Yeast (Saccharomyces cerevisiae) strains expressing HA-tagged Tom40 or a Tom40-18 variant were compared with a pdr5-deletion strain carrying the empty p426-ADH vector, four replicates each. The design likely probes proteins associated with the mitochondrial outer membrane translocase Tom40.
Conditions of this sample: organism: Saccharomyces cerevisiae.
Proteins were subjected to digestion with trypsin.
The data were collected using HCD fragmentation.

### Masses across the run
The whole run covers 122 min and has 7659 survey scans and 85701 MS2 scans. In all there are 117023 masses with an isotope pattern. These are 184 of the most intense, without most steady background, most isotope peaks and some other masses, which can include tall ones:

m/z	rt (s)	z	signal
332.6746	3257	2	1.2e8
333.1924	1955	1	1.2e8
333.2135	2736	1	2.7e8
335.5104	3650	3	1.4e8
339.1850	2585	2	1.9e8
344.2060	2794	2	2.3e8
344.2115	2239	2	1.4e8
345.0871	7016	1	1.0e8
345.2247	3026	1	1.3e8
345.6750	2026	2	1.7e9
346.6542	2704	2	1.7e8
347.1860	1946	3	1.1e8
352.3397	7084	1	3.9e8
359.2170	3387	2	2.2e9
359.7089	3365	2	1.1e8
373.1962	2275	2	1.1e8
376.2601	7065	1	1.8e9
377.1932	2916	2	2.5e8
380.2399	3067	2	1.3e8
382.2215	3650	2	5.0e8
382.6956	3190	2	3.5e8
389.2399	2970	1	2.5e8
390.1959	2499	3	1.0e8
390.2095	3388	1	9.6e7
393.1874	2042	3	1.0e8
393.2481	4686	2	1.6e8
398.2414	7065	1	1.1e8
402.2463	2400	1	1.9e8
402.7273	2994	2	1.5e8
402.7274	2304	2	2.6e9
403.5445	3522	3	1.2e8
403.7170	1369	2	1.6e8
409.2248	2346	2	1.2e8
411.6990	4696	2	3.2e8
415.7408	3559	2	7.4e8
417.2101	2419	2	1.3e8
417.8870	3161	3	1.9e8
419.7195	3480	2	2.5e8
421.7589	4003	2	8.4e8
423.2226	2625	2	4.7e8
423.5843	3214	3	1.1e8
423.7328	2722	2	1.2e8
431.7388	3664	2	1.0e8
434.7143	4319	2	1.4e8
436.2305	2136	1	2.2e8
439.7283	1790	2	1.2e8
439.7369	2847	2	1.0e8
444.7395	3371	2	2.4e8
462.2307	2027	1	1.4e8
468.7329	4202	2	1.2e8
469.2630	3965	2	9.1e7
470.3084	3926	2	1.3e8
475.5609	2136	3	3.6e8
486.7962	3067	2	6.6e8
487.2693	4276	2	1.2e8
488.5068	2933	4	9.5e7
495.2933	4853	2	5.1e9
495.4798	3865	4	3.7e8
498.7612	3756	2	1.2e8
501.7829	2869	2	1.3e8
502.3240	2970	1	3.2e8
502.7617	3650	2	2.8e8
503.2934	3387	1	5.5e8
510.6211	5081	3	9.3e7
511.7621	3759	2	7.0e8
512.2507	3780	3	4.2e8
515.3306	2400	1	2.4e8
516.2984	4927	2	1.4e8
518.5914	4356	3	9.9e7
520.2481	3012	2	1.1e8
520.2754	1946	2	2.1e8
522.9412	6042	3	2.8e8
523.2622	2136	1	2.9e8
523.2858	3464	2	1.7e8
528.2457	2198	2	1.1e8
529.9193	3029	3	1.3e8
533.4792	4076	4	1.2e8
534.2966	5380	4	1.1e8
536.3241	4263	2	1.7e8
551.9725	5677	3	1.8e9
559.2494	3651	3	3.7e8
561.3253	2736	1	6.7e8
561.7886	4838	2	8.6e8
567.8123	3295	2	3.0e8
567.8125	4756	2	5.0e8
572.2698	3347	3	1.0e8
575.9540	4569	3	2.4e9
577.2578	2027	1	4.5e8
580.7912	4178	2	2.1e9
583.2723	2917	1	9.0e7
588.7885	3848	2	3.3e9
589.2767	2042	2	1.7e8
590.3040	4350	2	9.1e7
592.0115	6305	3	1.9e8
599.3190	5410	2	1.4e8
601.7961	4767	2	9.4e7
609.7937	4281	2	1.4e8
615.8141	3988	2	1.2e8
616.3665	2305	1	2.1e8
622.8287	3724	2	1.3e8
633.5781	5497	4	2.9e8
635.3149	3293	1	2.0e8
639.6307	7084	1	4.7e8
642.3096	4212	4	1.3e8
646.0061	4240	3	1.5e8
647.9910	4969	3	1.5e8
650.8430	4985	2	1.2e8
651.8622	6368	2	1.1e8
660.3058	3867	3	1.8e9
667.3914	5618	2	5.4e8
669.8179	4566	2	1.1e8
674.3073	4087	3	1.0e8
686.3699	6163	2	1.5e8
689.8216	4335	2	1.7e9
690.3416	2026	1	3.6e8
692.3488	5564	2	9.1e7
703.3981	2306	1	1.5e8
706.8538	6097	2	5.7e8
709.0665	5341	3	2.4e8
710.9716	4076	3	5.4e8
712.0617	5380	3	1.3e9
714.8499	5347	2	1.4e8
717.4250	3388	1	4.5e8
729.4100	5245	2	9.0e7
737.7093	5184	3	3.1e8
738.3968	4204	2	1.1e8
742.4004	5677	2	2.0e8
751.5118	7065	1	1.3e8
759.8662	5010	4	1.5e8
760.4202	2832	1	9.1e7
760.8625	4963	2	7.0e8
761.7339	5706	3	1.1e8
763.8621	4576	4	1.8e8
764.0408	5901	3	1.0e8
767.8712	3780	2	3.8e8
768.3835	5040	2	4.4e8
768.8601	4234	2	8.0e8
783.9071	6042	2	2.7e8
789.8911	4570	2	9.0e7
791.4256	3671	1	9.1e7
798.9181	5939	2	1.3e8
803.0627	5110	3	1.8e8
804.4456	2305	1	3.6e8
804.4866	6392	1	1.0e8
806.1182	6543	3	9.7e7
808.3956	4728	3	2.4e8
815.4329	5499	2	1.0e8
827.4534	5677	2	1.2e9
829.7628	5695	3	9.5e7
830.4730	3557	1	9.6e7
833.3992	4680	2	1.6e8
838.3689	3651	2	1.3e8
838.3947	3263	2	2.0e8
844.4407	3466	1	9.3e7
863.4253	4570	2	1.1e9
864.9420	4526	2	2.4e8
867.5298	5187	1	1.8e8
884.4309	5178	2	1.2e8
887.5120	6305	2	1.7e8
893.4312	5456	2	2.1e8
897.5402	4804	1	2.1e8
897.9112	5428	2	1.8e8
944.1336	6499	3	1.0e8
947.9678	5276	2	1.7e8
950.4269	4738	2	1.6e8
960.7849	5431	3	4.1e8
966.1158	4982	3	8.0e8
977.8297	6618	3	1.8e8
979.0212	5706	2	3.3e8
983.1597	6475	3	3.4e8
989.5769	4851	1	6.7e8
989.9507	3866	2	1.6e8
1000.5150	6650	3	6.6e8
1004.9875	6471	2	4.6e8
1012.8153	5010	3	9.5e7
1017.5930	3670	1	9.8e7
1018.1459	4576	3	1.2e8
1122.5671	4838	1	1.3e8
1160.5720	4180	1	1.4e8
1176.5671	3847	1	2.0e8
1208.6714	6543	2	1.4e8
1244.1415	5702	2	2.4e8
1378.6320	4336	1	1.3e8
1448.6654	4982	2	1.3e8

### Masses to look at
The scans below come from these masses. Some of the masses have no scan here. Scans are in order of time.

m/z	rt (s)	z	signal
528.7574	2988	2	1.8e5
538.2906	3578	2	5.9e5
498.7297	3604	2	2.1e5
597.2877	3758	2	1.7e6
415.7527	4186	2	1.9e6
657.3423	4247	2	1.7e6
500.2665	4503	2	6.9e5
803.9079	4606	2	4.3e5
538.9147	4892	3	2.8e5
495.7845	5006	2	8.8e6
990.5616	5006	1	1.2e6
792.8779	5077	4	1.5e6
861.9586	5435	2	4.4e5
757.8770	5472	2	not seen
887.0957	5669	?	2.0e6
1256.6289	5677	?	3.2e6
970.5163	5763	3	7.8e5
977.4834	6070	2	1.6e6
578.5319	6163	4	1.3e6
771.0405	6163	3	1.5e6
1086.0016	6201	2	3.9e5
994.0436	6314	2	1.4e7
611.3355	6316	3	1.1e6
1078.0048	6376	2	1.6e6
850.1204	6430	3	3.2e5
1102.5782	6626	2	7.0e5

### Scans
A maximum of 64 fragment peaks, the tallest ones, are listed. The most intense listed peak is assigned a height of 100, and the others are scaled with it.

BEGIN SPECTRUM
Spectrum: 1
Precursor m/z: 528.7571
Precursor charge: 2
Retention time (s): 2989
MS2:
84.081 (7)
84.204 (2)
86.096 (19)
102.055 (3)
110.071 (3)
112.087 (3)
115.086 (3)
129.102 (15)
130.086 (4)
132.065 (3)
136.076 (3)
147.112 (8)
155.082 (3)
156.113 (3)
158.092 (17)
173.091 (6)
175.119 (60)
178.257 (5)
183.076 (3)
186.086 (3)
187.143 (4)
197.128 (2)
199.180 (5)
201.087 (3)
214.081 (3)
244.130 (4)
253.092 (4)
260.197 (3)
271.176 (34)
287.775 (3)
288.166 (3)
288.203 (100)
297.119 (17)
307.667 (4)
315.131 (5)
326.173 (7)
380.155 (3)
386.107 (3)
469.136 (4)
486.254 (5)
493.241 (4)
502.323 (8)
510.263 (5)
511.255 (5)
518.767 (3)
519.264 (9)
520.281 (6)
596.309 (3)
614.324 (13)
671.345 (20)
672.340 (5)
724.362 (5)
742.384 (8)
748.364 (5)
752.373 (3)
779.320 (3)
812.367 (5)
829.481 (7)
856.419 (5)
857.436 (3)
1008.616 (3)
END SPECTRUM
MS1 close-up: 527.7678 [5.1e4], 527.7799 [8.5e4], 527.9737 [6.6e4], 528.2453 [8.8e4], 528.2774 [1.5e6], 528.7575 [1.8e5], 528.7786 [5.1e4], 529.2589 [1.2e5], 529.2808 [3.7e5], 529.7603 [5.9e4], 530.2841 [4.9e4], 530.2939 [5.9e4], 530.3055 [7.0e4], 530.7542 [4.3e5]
What each peak is: 175.119 (y_1) | 671.345 (y_6) | 86.096 (L/I immonium) | 158.092 (y_1-NH3) | 297.119 (b_3-H2O) | 614.324 (y_5) | 742.384 (y_7) | 173.091 (a_2) | 856.419 (y_8) | 315.131 (b_3) | 307.667 (y_5 2+) | 201.087 (b_2) | 183.076 (b_2-H2O) | 596.309 (y_5-H2O) | 112.087 (R-NH3 immonium) | 102.055 (a_1)
Candidate sequences: {"EANAGPNLDR": "very high"}

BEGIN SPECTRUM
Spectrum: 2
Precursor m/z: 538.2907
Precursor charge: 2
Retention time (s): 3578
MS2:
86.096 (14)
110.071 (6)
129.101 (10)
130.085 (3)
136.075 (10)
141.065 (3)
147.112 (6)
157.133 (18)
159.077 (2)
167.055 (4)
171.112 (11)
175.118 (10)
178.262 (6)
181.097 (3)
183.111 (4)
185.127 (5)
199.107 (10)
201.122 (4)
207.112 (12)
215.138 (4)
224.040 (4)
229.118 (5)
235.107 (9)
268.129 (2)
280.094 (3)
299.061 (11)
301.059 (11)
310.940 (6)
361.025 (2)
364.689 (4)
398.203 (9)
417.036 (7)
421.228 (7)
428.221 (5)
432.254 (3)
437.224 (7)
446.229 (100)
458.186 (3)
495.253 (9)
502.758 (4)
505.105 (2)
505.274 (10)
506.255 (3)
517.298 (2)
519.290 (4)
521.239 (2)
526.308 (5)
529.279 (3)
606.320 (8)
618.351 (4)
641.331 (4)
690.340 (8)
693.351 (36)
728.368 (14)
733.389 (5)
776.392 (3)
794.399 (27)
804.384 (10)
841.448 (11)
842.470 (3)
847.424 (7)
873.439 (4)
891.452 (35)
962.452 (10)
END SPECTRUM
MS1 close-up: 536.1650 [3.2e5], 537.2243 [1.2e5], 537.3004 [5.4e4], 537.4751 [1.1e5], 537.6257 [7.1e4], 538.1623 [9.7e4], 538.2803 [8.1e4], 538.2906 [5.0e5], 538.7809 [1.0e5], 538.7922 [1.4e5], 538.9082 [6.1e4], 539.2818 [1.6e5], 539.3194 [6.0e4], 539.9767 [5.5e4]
What each peak is: 446.229 (y_9 2+) | 693.351 (y_7) | 891.452 (y_9) | 794.399 (y_8) | 157.133 (a_2) | 86.096 (L/I immonium) | 171.112 (int. LG) | 199.107 (int. PT) | 175.118 (y_1) | 606.320 (y_6) | 437.224 (y_9-H2O 2+) | 185.127 (b_2) | 873.439 (y_9-H2O) | 201.122 (int. SL) | 183.111 (int. SL-H2O) | 519.290 (y_5) | 432.254 (y_4) | 529.279 (precursor-H2O 2+) | 776.392 (y_8-H2O) | 181.097 (int. PT-H2O)
Candidate sequences: {"ALPTSSSSLGR": "very high"}

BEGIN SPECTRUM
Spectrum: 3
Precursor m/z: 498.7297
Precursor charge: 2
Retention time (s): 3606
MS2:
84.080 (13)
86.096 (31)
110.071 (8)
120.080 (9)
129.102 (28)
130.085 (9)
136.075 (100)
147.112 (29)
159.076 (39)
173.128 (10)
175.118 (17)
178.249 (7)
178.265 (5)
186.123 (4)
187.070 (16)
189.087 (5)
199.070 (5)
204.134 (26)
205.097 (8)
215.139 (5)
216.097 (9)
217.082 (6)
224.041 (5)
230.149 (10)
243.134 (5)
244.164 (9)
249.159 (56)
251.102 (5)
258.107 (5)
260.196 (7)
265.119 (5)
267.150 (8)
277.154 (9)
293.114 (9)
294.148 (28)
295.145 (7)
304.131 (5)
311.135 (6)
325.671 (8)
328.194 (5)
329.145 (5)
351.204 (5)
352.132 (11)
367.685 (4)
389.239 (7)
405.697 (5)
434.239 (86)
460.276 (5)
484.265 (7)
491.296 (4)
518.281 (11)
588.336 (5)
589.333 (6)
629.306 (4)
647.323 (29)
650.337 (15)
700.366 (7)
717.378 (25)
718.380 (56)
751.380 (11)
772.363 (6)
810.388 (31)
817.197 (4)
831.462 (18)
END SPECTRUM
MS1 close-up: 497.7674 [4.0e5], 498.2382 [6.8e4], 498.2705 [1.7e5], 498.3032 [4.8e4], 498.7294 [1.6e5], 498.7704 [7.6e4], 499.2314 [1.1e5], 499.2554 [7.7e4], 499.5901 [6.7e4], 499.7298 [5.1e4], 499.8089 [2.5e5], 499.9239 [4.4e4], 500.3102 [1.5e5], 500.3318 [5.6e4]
What each peak is: 136.075 (Y immonium) | 159.076 (a_2) | 810.388 (y_6) | 86.096 (L/I immonium) | 147.112 (y_1) | 647.323 (y_5) | 129.102 (y_1-H2O) | 187.070 (b_2) | 84.080 (K-NH3 immonium) | 518.281 (y_4) | 130.085 (y_1-NH3) | 260.196 (y_2) | 389.239 (y_3) | 405.697 (y_6 2+) | 629.306 (y_5-H2O)
Candidate sequences: {"DAYEEEIK": "very high"}

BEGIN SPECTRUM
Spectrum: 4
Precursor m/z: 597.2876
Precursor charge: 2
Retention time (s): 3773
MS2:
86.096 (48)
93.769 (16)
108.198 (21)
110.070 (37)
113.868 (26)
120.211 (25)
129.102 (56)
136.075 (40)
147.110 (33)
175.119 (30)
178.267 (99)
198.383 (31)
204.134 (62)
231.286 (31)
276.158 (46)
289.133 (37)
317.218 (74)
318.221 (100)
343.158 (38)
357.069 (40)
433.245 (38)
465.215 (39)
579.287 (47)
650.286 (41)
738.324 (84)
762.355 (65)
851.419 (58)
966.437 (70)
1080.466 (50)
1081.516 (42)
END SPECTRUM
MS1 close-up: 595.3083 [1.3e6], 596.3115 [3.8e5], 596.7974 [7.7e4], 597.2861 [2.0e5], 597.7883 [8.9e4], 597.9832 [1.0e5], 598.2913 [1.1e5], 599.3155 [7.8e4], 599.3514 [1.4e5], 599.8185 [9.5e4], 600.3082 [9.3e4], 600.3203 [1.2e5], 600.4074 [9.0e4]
What each peak is: 738.324 (y_6) | 966.437 (y_8) | 851.419 (y_7) | 129.102 (y_1-H2O) | 1080.466 (y_9) | 86.096 (L/I immonium) | 465.215 (y_4) | 343.158 (b_3) | 147.110 (y_1)
Candidate sequences: {"INDLC[+71.0371]VC[+71.0371]GSK": "high"}

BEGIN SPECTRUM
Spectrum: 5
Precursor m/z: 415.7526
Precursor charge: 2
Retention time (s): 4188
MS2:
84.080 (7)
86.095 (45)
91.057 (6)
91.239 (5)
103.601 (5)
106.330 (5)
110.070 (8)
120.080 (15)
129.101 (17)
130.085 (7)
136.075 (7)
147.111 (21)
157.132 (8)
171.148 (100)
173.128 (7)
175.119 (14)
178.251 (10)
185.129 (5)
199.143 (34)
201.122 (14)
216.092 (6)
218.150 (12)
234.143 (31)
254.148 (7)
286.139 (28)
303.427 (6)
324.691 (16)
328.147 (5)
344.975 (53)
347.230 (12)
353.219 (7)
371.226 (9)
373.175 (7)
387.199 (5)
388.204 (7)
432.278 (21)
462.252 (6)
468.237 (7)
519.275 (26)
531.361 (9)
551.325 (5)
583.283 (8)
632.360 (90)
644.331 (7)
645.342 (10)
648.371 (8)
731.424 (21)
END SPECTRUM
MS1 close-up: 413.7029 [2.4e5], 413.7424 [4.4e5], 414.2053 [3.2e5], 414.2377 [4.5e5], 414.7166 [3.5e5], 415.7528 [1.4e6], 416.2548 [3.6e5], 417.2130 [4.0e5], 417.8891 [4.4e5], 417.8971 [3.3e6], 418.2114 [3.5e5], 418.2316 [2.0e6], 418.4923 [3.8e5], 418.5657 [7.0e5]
What each peak is: 171.148 (a_2) | 632.360 (y_6) | 86.095 (L/I immonium) | 199.143 (b_2) | 234.143 (y_2) | 286.139 (int. LGD) | 519.275 (y_5) | 147.111 (y_1) | 731.424 (y_7) | 129.101 (y_1-H2O) | 201.122 (int. LS) | 347.230 (y_3) | 84.080 (K-NH3 immonium) | 173.128 (int. LS-CO) | 130.085 (y_1-NH3) | 462.252 (y_4)
Candidate sequences: {"VVLGDLSK": "very high"}

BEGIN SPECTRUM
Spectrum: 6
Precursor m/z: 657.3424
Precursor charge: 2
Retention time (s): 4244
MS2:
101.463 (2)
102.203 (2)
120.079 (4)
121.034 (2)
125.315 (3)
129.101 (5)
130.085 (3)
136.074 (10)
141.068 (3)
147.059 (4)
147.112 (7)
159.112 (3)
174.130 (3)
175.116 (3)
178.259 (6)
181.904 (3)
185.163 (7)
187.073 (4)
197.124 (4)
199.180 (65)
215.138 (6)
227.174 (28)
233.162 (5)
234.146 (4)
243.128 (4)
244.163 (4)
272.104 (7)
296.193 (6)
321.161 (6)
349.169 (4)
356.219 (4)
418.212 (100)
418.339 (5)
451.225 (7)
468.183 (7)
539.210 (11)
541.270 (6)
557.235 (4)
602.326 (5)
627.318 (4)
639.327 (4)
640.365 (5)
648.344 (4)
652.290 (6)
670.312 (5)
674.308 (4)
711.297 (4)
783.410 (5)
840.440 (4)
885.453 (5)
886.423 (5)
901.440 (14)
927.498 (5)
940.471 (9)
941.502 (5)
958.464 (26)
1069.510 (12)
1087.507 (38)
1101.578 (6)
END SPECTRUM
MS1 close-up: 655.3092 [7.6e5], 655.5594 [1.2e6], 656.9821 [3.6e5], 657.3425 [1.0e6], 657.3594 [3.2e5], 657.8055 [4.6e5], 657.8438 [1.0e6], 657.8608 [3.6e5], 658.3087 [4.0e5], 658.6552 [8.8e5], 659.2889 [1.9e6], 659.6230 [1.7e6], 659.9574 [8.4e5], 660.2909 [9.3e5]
What each peak is: 418.212 (y_3) | 199.180 (a_2) | 1087.507 (y_10) | 227.174 (b_2) | 958.464 (y_9) | 901.440 (y_8) | 1069.510 (y_10-H2O) | 272.104 (int. PC[+71.0371]) | 147.112 (y_1) | 451.225 (y_8 2+) | 321.161 (y_2) | 602.326 (y_5) | 129.101 (y_1-H2O) | 356.219 (b_3) | 648.344 (precursor-H2O 2+) | 130.085 (y_1-NH3)
Candidate sequences: {"LIEGPSDAIPC[+71.0371]K": "high"}

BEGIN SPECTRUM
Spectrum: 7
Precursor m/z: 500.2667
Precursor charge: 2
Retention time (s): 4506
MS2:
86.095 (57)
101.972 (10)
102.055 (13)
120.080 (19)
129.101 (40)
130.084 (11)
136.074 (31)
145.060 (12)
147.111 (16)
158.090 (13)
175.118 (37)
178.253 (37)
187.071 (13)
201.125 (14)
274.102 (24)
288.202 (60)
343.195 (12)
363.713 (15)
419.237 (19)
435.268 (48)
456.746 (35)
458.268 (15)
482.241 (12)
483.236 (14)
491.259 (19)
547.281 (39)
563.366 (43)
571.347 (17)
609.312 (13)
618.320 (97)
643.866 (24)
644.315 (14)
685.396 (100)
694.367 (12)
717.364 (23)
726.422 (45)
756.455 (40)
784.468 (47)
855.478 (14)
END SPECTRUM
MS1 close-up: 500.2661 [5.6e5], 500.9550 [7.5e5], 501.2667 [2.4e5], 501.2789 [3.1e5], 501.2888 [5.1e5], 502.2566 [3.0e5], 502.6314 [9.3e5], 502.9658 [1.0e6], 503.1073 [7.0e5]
What each peak is: 288.202 (y_2) | 86.095 (L/I immonium) | 435.268 (y_3) | 726.422 (y_5) | 563.366 (y_4) | 175.118 (y_1) | 456.746 (y_7 2+) | 136.074 (Y immonium) | 274.102 (b_3) | 419.237 (y_6-H2O 2+) | 491.259 (precursor-H2O 2+) | 120.080 (F immonium) | 363.713 (y_5 2+) | 855.478 (y_6) | 187.071 (int. GE) | 102.055 (E immonium) | 158.090 (y_1-NH3) | 145.060 (b_2)
Candidate sequences: {"SGEYKFLR": "very high"}

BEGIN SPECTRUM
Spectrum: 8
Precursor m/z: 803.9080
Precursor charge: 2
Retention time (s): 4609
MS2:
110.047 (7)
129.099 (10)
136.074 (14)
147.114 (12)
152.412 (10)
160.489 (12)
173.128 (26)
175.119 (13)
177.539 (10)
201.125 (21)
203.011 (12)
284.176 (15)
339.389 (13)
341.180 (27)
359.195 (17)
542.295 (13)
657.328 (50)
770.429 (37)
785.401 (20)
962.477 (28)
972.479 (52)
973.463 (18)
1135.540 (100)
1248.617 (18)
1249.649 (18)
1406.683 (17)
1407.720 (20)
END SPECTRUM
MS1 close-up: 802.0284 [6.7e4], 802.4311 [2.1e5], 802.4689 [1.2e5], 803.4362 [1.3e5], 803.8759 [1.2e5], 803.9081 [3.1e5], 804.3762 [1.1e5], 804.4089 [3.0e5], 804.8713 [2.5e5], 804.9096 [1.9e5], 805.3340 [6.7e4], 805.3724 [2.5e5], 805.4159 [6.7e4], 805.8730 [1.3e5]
What each peak is: 1135.540 (y_9) | 972.479 (y_8) | 657.328 (y_5) | 770.429 (y_6) | 341.180 (b_4-H2O) | 173.128 (a_2) | 201.125 (b_2) | 1248.617 (y_10) | 359.195 (b_4) | 1406.683 (y_12) | 136.074 (Y immonium) | 175.119 (y_1)
Candidate sequences: {"TVSAIYSDLPQQER": "very high"}

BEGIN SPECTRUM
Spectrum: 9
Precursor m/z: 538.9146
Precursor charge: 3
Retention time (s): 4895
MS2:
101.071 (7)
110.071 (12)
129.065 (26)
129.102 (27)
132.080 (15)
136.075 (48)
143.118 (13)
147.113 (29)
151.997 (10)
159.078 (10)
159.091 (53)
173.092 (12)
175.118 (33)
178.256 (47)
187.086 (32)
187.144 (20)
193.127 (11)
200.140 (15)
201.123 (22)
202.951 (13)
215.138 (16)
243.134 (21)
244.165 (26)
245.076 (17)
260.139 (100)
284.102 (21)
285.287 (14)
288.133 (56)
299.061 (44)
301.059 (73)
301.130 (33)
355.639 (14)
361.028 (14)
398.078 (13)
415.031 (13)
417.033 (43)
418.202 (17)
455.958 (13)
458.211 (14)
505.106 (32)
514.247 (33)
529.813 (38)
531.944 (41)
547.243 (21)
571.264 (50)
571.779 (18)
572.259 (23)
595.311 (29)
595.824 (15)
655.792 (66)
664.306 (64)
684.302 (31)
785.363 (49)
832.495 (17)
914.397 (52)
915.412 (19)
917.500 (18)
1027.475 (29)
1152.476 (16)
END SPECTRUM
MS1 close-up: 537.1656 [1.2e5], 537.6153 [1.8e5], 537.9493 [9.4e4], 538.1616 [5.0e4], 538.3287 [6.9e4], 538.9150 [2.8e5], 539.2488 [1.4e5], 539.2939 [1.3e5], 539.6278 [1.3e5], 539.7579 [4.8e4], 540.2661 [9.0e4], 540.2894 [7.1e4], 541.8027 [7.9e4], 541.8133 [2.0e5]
What each peak is: 260.139 (a_2) | 655.792 (y_10-NH3 2+) | 664.306 (y_10 2+) | 288.133 (b_2) | 159.091 (W immonium) | 914.397 (y_7) | 571.264 (y_9 2+) | 785.363 (y_6) | 514.247 (y_8 2+) | 175.118 (y_1) | 684.302 (y_5) | 1027.475 (y_8) | 547.243 (y_4) | 418.202 (y_3) | 110.071 (H immonium)
Candidate sequences: {"TWWNIETHENER": "very high"}

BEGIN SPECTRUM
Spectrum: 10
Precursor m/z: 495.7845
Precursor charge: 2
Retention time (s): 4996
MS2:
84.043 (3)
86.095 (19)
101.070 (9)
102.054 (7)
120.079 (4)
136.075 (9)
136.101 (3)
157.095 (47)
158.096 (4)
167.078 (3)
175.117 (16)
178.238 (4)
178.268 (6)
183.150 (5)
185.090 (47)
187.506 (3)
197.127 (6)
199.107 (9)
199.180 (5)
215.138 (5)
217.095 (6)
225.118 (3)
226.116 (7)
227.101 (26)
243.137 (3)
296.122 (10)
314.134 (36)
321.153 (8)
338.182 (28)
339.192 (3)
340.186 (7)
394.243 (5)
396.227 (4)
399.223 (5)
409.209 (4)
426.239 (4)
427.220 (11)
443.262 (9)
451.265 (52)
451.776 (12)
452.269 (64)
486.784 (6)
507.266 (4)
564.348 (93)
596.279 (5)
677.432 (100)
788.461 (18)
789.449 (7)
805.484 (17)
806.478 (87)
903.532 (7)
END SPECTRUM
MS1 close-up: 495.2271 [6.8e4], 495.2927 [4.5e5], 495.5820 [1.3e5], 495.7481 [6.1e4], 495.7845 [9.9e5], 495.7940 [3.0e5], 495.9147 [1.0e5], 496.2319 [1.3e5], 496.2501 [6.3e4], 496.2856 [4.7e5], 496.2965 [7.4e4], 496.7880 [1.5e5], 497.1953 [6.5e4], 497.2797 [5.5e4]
What each peak is: 677.432 (y_5) | 564.348 (y_4) | 451.265 (y_3) | 314.134 (b_3) | 338.182 (y_2) | 227.101 (b_2) | 86.095 (L/I immonium) | 175.117 (y_1) | 427.220 (b_4) | 296.122 (b_3-H2O) | 199.107 (a_2) | 136.075 (Y immonium) | 321.153 (y_2-NH3) | 102.054 (E immonium) | 399.223 (a_4) | 409.209 (b_4-H2O) | 84.043 (E-H2O immonium)
Candidate sequences: {"PESIIIYR": "high"}

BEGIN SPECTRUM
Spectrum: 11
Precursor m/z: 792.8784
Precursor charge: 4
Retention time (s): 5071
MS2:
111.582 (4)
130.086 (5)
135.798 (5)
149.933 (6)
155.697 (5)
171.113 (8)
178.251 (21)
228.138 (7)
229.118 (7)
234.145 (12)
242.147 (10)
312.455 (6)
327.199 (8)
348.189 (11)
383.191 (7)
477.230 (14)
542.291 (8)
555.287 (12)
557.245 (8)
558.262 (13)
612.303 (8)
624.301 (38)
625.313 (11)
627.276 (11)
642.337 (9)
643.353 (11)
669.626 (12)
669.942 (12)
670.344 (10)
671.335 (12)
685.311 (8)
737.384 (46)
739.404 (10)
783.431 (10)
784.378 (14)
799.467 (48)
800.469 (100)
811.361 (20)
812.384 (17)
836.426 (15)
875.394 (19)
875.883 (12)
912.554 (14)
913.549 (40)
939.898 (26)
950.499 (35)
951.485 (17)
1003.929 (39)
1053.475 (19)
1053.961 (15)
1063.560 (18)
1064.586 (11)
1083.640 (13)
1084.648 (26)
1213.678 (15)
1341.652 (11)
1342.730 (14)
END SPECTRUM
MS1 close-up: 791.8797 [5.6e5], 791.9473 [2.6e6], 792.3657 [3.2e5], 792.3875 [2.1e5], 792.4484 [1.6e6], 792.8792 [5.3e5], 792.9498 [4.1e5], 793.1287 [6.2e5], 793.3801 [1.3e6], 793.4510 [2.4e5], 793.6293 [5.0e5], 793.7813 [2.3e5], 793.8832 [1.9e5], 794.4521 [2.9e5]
What each peak is: 737.384 (y_6) | 1003.929 (b_17 2+) | 624.301 (y_5) | 950.499 (y_8) | 939.898 (b_16 2+) | 811.361 (b_14 2+) | 875.394 (b_15 2+) | 1053.475 (b_18 2+) | 1063.560 (y_9) | 477.230 (y_4) | 234.145 (y_2) | 669.626 (b_17 3+) | 348.189 (y_3) | 130.086 (y_1-NH3)
Candidate sequences: {"SM[Oxidation]QGVYHNHHNSVNQEQVLNVLFENSK": "high"}

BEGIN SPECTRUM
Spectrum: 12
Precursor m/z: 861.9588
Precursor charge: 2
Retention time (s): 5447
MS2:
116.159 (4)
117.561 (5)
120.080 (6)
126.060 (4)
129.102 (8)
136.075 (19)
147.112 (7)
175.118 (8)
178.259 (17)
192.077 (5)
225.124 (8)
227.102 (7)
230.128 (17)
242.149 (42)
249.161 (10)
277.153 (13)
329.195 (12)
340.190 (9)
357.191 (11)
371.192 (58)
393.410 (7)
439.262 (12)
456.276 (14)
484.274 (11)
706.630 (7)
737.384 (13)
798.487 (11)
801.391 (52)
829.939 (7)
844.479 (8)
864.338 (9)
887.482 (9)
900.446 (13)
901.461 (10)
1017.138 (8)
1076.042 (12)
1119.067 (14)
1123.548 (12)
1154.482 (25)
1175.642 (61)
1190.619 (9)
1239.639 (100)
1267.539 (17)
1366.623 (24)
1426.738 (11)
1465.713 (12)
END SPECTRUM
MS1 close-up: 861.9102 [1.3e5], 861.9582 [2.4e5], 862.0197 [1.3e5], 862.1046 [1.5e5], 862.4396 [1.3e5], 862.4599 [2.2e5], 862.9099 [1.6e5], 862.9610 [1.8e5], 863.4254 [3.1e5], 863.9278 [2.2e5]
What each peak is: 1239.639 (y_11) | 1175.642 (y_11-CH4SO) | 371.192 (b_3) | 801.391 (y_7) | 242.149 (b_2) | 484.274 (b_4) | 175.118 (y_1) | 225.124 (b_2-NH3)
Candidate sequences: {"LQEIPELVPVGEM[Oxidation]PR": "high"}

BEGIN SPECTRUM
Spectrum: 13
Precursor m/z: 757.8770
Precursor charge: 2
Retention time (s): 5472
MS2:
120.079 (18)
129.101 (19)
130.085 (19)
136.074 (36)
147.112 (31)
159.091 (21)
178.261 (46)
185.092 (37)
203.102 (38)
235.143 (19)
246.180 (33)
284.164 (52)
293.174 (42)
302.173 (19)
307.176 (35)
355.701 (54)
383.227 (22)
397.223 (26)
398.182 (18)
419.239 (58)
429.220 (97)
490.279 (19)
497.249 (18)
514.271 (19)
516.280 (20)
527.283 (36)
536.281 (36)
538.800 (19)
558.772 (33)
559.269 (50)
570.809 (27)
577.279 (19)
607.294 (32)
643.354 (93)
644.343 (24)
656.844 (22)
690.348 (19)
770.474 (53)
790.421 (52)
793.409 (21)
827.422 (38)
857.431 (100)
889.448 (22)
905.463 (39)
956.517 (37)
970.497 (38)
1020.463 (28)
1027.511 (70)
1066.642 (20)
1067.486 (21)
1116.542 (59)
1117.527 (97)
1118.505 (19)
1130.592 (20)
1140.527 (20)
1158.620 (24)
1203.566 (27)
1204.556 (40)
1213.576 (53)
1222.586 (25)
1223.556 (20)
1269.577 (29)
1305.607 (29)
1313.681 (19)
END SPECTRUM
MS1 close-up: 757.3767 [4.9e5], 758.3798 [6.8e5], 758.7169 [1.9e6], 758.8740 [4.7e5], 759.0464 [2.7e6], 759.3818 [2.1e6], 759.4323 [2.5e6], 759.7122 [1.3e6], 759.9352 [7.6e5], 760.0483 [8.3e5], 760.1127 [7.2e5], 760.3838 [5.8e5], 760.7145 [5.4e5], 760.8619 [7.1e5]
What each peak is: 1027.511 (y_9) | 1213.576 (y_10) | 284.164 (b_3-H2O) | 559.269 (y_5-H2O) | 203.102 (b_2) | 827.422 (y_7) | 185.092 (b_2-H2O) | 246.180 (y_2) | 607.294 (y_10 2+) | 147.112 (y_1) | 1269.577 (b_11) | 159.091 (W immonium) | 1140.527 (b_10) | 129.101 (y_1-H2O) | 577.279 (y_5) | 302.173 (b_3) | 130.085 (y_1-NH3)
Candidate sequences: {"TTVWAEHLSDEVK": "very high"}

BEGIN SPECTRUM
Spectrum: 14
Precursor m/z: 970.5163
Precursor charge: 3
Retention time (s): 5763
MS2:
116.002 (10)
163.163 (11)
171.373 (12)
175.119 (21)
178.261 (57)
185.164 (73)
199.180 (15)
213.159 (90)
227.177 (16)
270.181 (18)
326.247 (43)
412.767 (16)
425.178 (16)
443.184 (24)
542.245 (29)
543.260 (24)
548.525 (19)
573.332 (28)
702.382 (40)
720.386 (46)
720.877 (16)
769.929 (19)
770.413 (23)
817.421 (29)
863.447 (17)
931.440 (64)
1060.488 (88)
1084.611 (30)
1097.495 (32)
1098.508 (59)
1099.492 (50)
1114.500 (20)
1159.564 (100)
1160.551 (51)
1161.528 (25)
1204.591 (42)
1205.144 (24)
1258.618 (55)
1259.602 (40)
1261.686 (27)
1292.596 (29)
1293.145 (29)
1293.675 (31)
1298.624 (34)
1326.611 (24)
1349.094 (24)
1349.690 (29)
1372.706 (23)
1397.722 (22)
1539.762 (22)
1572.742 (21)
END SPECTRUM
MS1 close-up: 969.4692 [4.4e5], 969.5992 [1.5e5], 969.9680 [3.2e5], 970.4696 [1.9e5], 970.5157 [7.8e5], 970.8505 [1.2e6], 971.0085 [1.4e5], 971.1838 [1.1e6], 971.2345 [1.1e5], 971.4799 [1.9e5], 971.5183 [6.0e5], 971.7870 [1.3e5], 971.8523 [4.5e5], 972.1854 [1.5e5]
What each peak is: 1159.564 (y_10) | 213.159 (b_2) | 1060.488 (y_9) | 185.164 (a_2) | 931.440 (y_8) | 1258.618 (y_11) | 720.386 (b_12 2+) | 326.247 (b_3) | 702.382 (y_6) | 1293.675 (b_11-NH3) | 1084.611 (b_9) | 817.421 (y_7) | 573.332 (y_5) | 175.119 (y_1) | 769.929 (b_13 2+) | 227.177 (int. II) | 199.180 (int. II-CO)
Candidate sequences: {"LVIIENM[Oxidation]VRPEEVLVVENDEGEIVR": "very high"}

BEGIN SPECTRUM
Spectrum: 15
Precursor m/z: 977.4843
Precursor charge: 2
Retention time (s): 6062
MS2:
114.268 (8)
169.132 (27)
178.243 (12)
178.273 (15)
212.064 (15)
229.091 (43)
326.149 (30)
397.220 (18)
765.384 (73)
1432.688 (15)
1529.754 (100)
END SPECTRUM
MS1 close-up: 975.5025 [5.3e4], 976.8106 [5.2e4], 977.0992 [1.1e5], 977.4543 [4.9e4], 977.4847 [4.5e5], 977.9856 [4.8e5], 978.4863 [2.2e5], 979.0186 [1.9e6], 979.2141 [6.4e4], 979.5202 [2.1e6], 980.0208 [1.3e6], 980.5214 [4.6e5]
What each peak is: 1529.754 (y_13) | 765.384 (y_13 2+) | 229.091 (b_2) | 326.149 (b_3) | 1432.688 (y_12) | 212.064 (b_2-NH3)
Candidate sequences: {"NNPVPPELTLDYYGFSK": "high"}

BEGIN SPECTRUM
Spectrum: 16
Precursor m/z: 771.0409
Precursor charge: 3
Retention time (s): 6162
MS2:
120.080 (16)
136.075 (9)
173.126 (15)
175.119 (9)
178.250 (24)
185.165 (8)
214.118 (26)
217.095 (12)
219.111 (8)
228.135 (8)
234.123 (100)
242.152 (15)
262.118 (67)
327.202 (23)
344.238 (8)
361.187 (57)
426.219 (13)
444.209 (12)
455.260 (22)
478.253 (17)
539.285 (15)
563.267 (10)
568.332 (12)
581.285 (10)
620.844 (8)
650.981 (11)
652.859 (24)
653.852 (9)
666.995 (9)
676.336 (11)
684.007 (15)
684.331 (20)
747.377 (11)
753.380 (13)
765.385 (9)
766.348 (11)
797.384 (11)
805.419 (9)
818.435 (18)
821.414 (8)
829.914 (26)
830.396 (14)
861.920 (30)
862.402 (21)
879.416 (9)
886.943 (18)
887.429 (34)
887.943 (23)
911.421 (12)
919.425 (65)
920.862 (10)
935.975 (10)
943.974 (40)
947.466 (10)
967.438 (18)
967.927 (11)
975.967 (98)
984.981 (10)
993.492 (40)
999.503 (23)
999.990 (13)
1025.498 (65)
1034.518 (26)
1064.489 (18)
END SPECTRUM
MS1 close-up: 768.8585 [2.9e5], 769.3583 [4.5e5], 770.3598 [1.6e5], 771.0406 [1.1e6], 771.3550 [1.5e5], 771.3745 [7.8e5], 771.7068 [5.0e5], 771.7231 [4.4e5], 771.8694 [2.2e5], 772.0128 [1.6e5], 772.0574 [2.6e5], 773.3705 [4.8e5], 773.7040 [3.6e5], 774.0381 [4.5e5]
What each peak is: 234.123 (a_2) | 975.967 (y_15 2+) | 262.118 (b_2) | 1025.498 (y_16 2+) | 919.425 (y_14 2+) | 361.187 (b_3) | 887.429 (y_14-CH4SO 2+) | 861.920 (y_13 2+) | 829.914 (y_13-CH4SO 2+) | 652.859 (y_10 2+) | 478.253 (y_3) | 120.080 (F immonium) | 684.007 (y_16 3+) | 650.981 (y_15 3+) | 797.384 (y_12 2+) | 765.385 (y_12-CH4SO 2+) | 175.119 (y_1)
Candidate sequences: {"NFVIDEC[+71.0371]DKVLEELDM[+15.9949]RR": "high"}

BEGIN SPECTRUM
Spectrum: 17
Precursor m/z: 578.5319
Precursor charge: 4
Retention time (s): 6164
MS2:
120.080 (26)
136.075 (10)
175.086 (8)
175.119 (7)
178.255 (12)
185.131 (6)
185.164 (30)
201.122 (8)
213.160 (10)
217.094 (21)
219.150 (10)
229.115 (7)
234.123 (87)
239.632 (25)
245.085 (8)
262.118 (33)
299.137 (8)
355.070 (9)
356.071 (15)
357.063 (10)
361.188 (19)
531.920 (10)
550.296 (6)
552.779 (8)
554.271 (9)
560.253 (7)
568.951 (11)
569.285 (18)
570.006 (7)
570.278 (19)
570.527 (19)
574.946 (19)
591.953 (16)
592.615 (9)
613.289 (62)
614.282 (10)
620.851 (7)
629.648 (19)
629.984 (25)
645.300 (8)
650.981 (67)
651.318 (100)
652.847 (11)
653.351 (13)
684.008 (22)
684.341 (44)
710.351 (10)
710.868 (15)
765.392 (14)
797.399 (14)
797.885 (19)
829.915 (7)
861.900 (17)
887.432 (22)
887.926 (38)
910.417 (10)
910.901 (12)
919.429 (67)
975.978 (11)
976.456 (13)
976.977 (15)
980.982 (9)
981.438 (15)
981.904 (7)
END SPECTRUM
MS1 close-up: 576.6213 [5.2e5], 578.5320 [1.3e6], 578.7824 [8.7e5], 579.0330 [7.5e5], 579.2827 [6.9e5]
Same neutral mass as scan 16, in a different charge state and at about the same time. Shared peaks include scan 16's y_1, y_10 2+, y_12 2+, y_13 2+, y_14 2+, y_15 2+, y_15 3+ and y_16 3+.
What each peak is: 651.318 (y_15 3+ isotope) | 234.123 (a_2) | 919.429 (y_14 2+) | 650.981 (y_15 3+) | 613.289 (y_14 3+) | 684.341 (y_16 3+ isotope) | 262.118 (b_2) | 185.164 (int. VI-CO) | 120.080 (F immonium) | 239.632 (y_3 2+) | 887.432 (y_14-CH4SO 2+) | 684.008 (y_16 3+) | 361.188 (b_3) | 574.946 (y_13 3+) | 861.900 (y_13 2+) | 765.392 (y_12-CH4SO 2+) | 797.399 (y_12 2+) | 653.351 (y_10 2+ isotope) | 910.901 (y_14-NH3 2+) | 975.978 (y_15 2+) | 652.847 (y_10 2+) | 531.920 (y_12 3+) | 910.417 (y_14-H2O 2+) | 213.160 (int. VI) | 829.915 (y_13-CH4SO 2+) | 175.119 (y_1) | 620.851 (y_10-CH4SO 2+)
Candidate sequences: {"NFVIDEC[+71.0371]DKVLEELDM[+15.9949]RR": "high"}

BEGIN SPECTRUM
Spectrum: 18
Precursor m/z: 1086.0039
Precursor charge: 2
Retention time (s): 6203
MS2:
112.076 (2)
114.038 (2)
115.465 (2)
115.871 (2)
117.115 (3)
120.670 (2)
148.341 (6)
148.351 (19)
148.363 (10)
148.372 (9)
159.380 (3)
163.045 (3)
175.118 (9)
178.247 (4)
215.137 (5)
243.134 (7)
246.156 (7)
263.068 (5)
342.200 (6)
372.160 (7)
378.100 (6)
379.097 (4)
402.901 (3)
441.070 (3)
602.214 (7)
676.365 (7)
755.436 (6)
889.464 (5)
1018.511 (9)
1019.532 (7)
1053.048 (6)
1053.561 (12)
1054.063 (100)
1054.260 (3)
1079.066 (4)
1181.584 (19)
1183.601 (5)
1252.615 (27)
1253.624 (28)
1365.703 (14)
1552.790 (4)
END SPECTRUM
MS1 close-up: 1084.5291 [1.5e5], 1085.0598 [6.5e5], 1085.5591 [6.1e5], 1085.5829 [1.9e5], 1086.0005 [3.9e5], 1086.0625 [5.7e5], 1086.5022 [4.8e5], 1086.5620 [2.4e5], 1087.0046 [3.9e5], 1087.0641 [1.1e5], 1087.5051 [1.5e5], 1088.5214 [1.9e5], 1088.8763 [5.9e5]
What each peak is: 1253.624 (y_11 isotope) | 1252.615 (y_11) | 1181.584 (y_10) | 1365.703 (y_12) | 1018.511 (y_9) | 175.118 (y_1) | 602.214 (b_5-H2O) | 372.160 (b_3-H2O) | 676.365 (y_6) | 246.156 (y_2) | 243.134 (b_2) | 215.137 (a_2) | 889.464 (y_8)
Candidate sequences: {"EIM[Oxidation]DDWLAYENVTSLEAR": "very high"}

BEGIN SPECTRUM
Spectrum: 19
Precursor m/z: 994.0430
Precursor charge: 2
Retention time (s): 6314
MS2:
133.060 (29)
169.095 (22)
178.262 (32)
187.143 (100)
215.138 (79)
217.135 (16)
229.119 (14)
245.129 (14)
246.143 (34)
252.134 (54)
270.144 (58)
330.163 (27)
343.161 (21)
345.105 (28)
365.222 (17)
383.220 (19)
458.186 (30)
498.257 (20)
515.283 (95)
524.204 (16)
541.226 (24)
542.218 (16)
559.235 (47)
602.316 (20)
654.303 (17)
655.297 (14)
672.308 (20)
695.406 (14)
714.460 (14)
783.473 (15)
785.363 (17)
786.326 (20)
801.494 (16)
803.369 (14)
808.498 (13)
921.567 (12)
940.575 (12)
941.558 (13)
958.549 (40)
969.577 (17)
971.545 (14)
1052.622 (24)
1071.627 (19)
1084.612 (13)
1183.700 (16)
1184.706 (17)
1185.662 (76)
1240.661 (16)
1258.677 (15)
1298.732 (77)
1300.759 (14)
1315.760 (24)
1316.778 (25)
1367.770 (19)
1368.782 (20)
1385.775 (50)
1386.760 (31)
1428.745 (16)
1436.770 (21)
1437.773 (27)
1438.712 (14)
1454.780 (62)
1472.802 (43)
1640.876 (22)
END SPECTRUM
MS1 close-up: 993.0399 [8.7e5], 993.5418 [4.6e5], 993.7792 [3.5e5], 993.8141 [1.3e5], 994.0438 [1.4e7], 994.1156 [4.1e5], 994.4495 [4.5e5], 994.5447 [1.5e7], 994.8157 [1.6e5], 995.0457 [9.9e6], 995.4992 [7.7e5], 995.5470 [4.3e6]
What each peak is: 1298.732 (b_12) | 1386.760 (y_13) | 330.163 (y_3-NH3) | 695.406 (b_6-H2O)
Candidate sequences: {"VRMNVLADALKSINNAEK isolated at M+1": "low", "M[Oxidation]PRPQPPRDPVGLRAQR": "very low"}
More than one sequence is compatible with the scan.

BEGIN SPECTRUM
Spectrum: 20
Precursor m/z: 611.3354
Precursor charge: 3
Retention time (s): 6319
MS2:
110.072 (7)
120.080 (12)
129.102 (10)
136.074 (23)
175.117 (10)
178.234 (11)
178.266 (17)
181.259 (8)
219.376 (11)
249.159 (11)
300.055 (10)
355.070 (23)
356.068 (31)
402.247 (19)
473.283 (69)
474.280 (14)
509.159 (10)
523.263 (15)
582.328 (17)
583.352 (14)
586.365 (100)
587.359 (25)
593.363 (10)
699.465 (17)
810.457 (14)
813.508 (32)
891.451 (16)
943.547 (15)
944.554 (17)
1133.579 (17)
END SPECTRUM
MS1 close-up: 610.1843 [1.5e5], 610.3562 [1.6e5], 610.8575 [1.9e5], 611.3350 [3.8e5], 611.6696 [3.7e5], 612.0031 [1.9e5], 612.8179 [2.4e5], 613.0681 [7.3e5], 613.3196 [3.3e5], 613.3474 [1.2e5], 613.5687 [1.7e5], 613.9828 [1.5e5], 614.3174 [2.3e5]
What each peak is: 586.365 (y_5) | 473.283 (y_4) | 813.508 (y_7) | 136.074 (Y immonium) | 402.247 (y_3) | 699.465 (y_6) | 891.451 (b_7) | 175.117 (y_1)
Candidate sequences: {"EKIDEYLQNIIAQVR": "very high"}

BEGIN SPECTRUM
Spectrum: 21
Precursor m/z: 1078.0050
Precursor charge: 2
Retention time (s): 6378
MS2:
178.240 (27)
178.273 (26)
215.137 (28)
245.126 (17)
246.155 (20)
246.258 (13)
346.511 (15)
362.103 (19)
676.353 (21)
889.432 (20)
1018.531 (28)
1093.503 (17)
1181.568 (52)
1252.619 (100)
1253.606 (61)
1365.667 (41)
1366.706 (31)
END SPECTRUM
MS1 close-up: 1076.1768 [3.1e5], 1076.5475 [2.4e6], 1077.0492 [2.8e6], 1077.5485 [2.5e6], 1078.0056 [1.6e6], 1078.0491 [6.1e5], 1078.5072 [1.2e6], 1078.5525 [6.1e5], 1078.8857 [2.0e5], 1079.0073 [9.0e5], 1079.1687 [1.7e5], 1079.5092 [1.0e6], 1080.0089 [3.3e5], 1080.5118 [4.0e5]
Against scan 18, the neutral mass is about 16.00 Da lighter. The peaks in common include that scan's y_2, y_6, y_9, y_10 and y_11.
What each peak is: 1252.619 (y_11) | 1181.568 (y_10) | 1365.667 (y_12) | 1018.531 (y_9) | 215.137 (a_2) | 676.353 (y_6) | 246.155 (y_2)
Candidate sequences: {"EIMDDWLAYENVTSLEAR": "high"}

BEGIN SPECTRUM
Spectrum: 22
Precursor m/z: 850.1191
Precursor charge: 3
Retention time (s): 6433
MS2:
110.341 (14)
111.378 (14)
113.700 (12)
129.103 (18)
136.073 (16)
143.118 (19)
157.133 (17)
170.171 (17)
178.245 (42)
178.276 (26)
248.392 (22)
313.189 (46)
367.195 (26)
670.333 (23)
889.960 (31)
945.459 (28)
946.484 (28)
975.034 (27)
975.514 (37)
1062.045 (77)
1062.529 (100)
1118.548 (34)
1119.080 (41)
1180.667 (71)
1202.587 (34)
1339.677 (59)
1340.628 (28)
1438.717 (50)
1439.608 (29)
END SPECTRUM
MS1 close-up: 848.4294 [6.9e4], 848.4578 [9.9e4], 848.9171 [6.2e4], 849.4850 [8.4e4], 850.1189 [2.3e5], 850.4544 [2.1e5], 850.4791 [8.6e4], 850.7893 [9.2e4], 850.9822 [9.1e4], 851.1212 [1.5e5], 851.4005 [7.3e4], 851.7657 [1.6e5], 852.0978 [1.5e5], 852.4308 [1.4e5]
What each peak is: 1062.045 (y_18 2+) | 1438.717 (y_12) | 313.189 (b_3) | 1202.587 (y_10) | 889.960 (y_15 2+) | 975.034 (y_17 2+) | 670.333 (y_11 2+) | 157.133 (a_2)
Candidate sequences: {"LAQIC[+71.0371]GLNLIVHAEELDELVER": "high"}

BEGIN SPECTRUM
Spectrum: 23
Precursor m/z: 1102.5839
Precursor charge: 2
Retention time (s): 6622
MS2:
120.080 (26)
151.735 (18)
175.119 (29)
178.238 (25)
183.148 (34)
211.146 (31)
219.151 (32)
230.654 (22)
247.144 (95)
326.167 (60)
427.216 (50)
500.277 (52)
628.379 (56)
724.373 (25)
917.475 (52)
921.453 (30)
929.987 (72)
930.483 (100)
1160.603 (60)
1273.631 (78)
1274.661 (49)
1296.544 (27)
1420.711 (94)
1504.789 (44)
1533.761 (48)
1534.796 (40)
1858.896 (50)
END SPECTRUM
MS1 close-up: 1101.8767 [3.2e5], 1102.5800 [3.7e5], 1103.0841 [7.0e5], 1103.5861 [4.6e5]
What each peak is: 930.483 (y_17 2+ isotope) | 247.144 (b_2) | 1420.711 (y_13) | 1273.631 (y_12) | 929.987 (y_17 2+) | 628.379 (y_5) | 500.277 (y_4) | 917.475 (y_8) | 1533.761 (y_14) | 219.151 (a_2) | 921.453 (y_17-NH3 2+) | 175.119 (y_1) | 120.080 (F immonium)
Candidate sequences: {"VFVPDILFGDAISSDKPIDR": "high"}

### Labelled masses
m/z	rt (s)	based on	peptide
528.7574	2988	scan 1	EANAGPNLDR
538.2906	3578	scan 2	ALPTSSSSLGR
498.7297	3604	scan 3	DAYEEEIK
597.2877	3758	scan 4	INDLC[+71.0371]VC[+71.0371]GSK
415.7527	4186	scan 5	VVLGDLSK
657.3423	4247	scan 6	LIEGPSDAIPC[+71.0371]K
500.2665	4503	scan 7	SGEYKFLR
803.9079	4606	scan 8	TVSAIYSDLPQQER
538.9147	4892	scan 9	TWWNIETHENER
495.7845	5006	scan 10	PESIIIYR
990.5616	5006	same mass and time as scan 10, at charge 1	PESIIIYR
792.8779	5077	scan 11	SM[Oxidation]QGVYHNHHNSVNQEQVLNVLFENSK
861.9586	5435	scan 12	LQEIPELVPVGEM[Oxidation]PR
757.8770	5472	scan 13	TTVWAEHLSDEVK
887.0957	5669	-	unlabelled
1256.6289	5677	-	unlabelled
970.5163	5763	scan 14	LVIIENM[Oxidation]VRPEEVLVVENDEGEIVR
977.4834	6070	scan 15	NNPVPPELTLDYYGFSK
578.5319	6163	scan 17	NFVIDEC[+71.0371]DKVLEELDM[+15.9949]RR
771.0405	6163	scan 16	NFVIDEC[+71.0371]DKVLEELDM[+15.9949]RR
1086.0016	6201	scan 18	EIM[Oxidation]DDWLAYENVTSLEAR
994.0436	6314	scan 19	VRMNVLADALKSINNAEK isolated at M+1 (only a guess)
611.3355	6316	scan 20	EKIDEYLQNIIAQVR
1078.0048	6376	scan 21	EIMDDWLAYENVTSLEAR
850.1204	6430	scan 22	LAQIC[+71.0371]GLNLIVHAEELDELVER
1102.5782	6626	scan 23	VFVPDILFGDAISSDKPIDR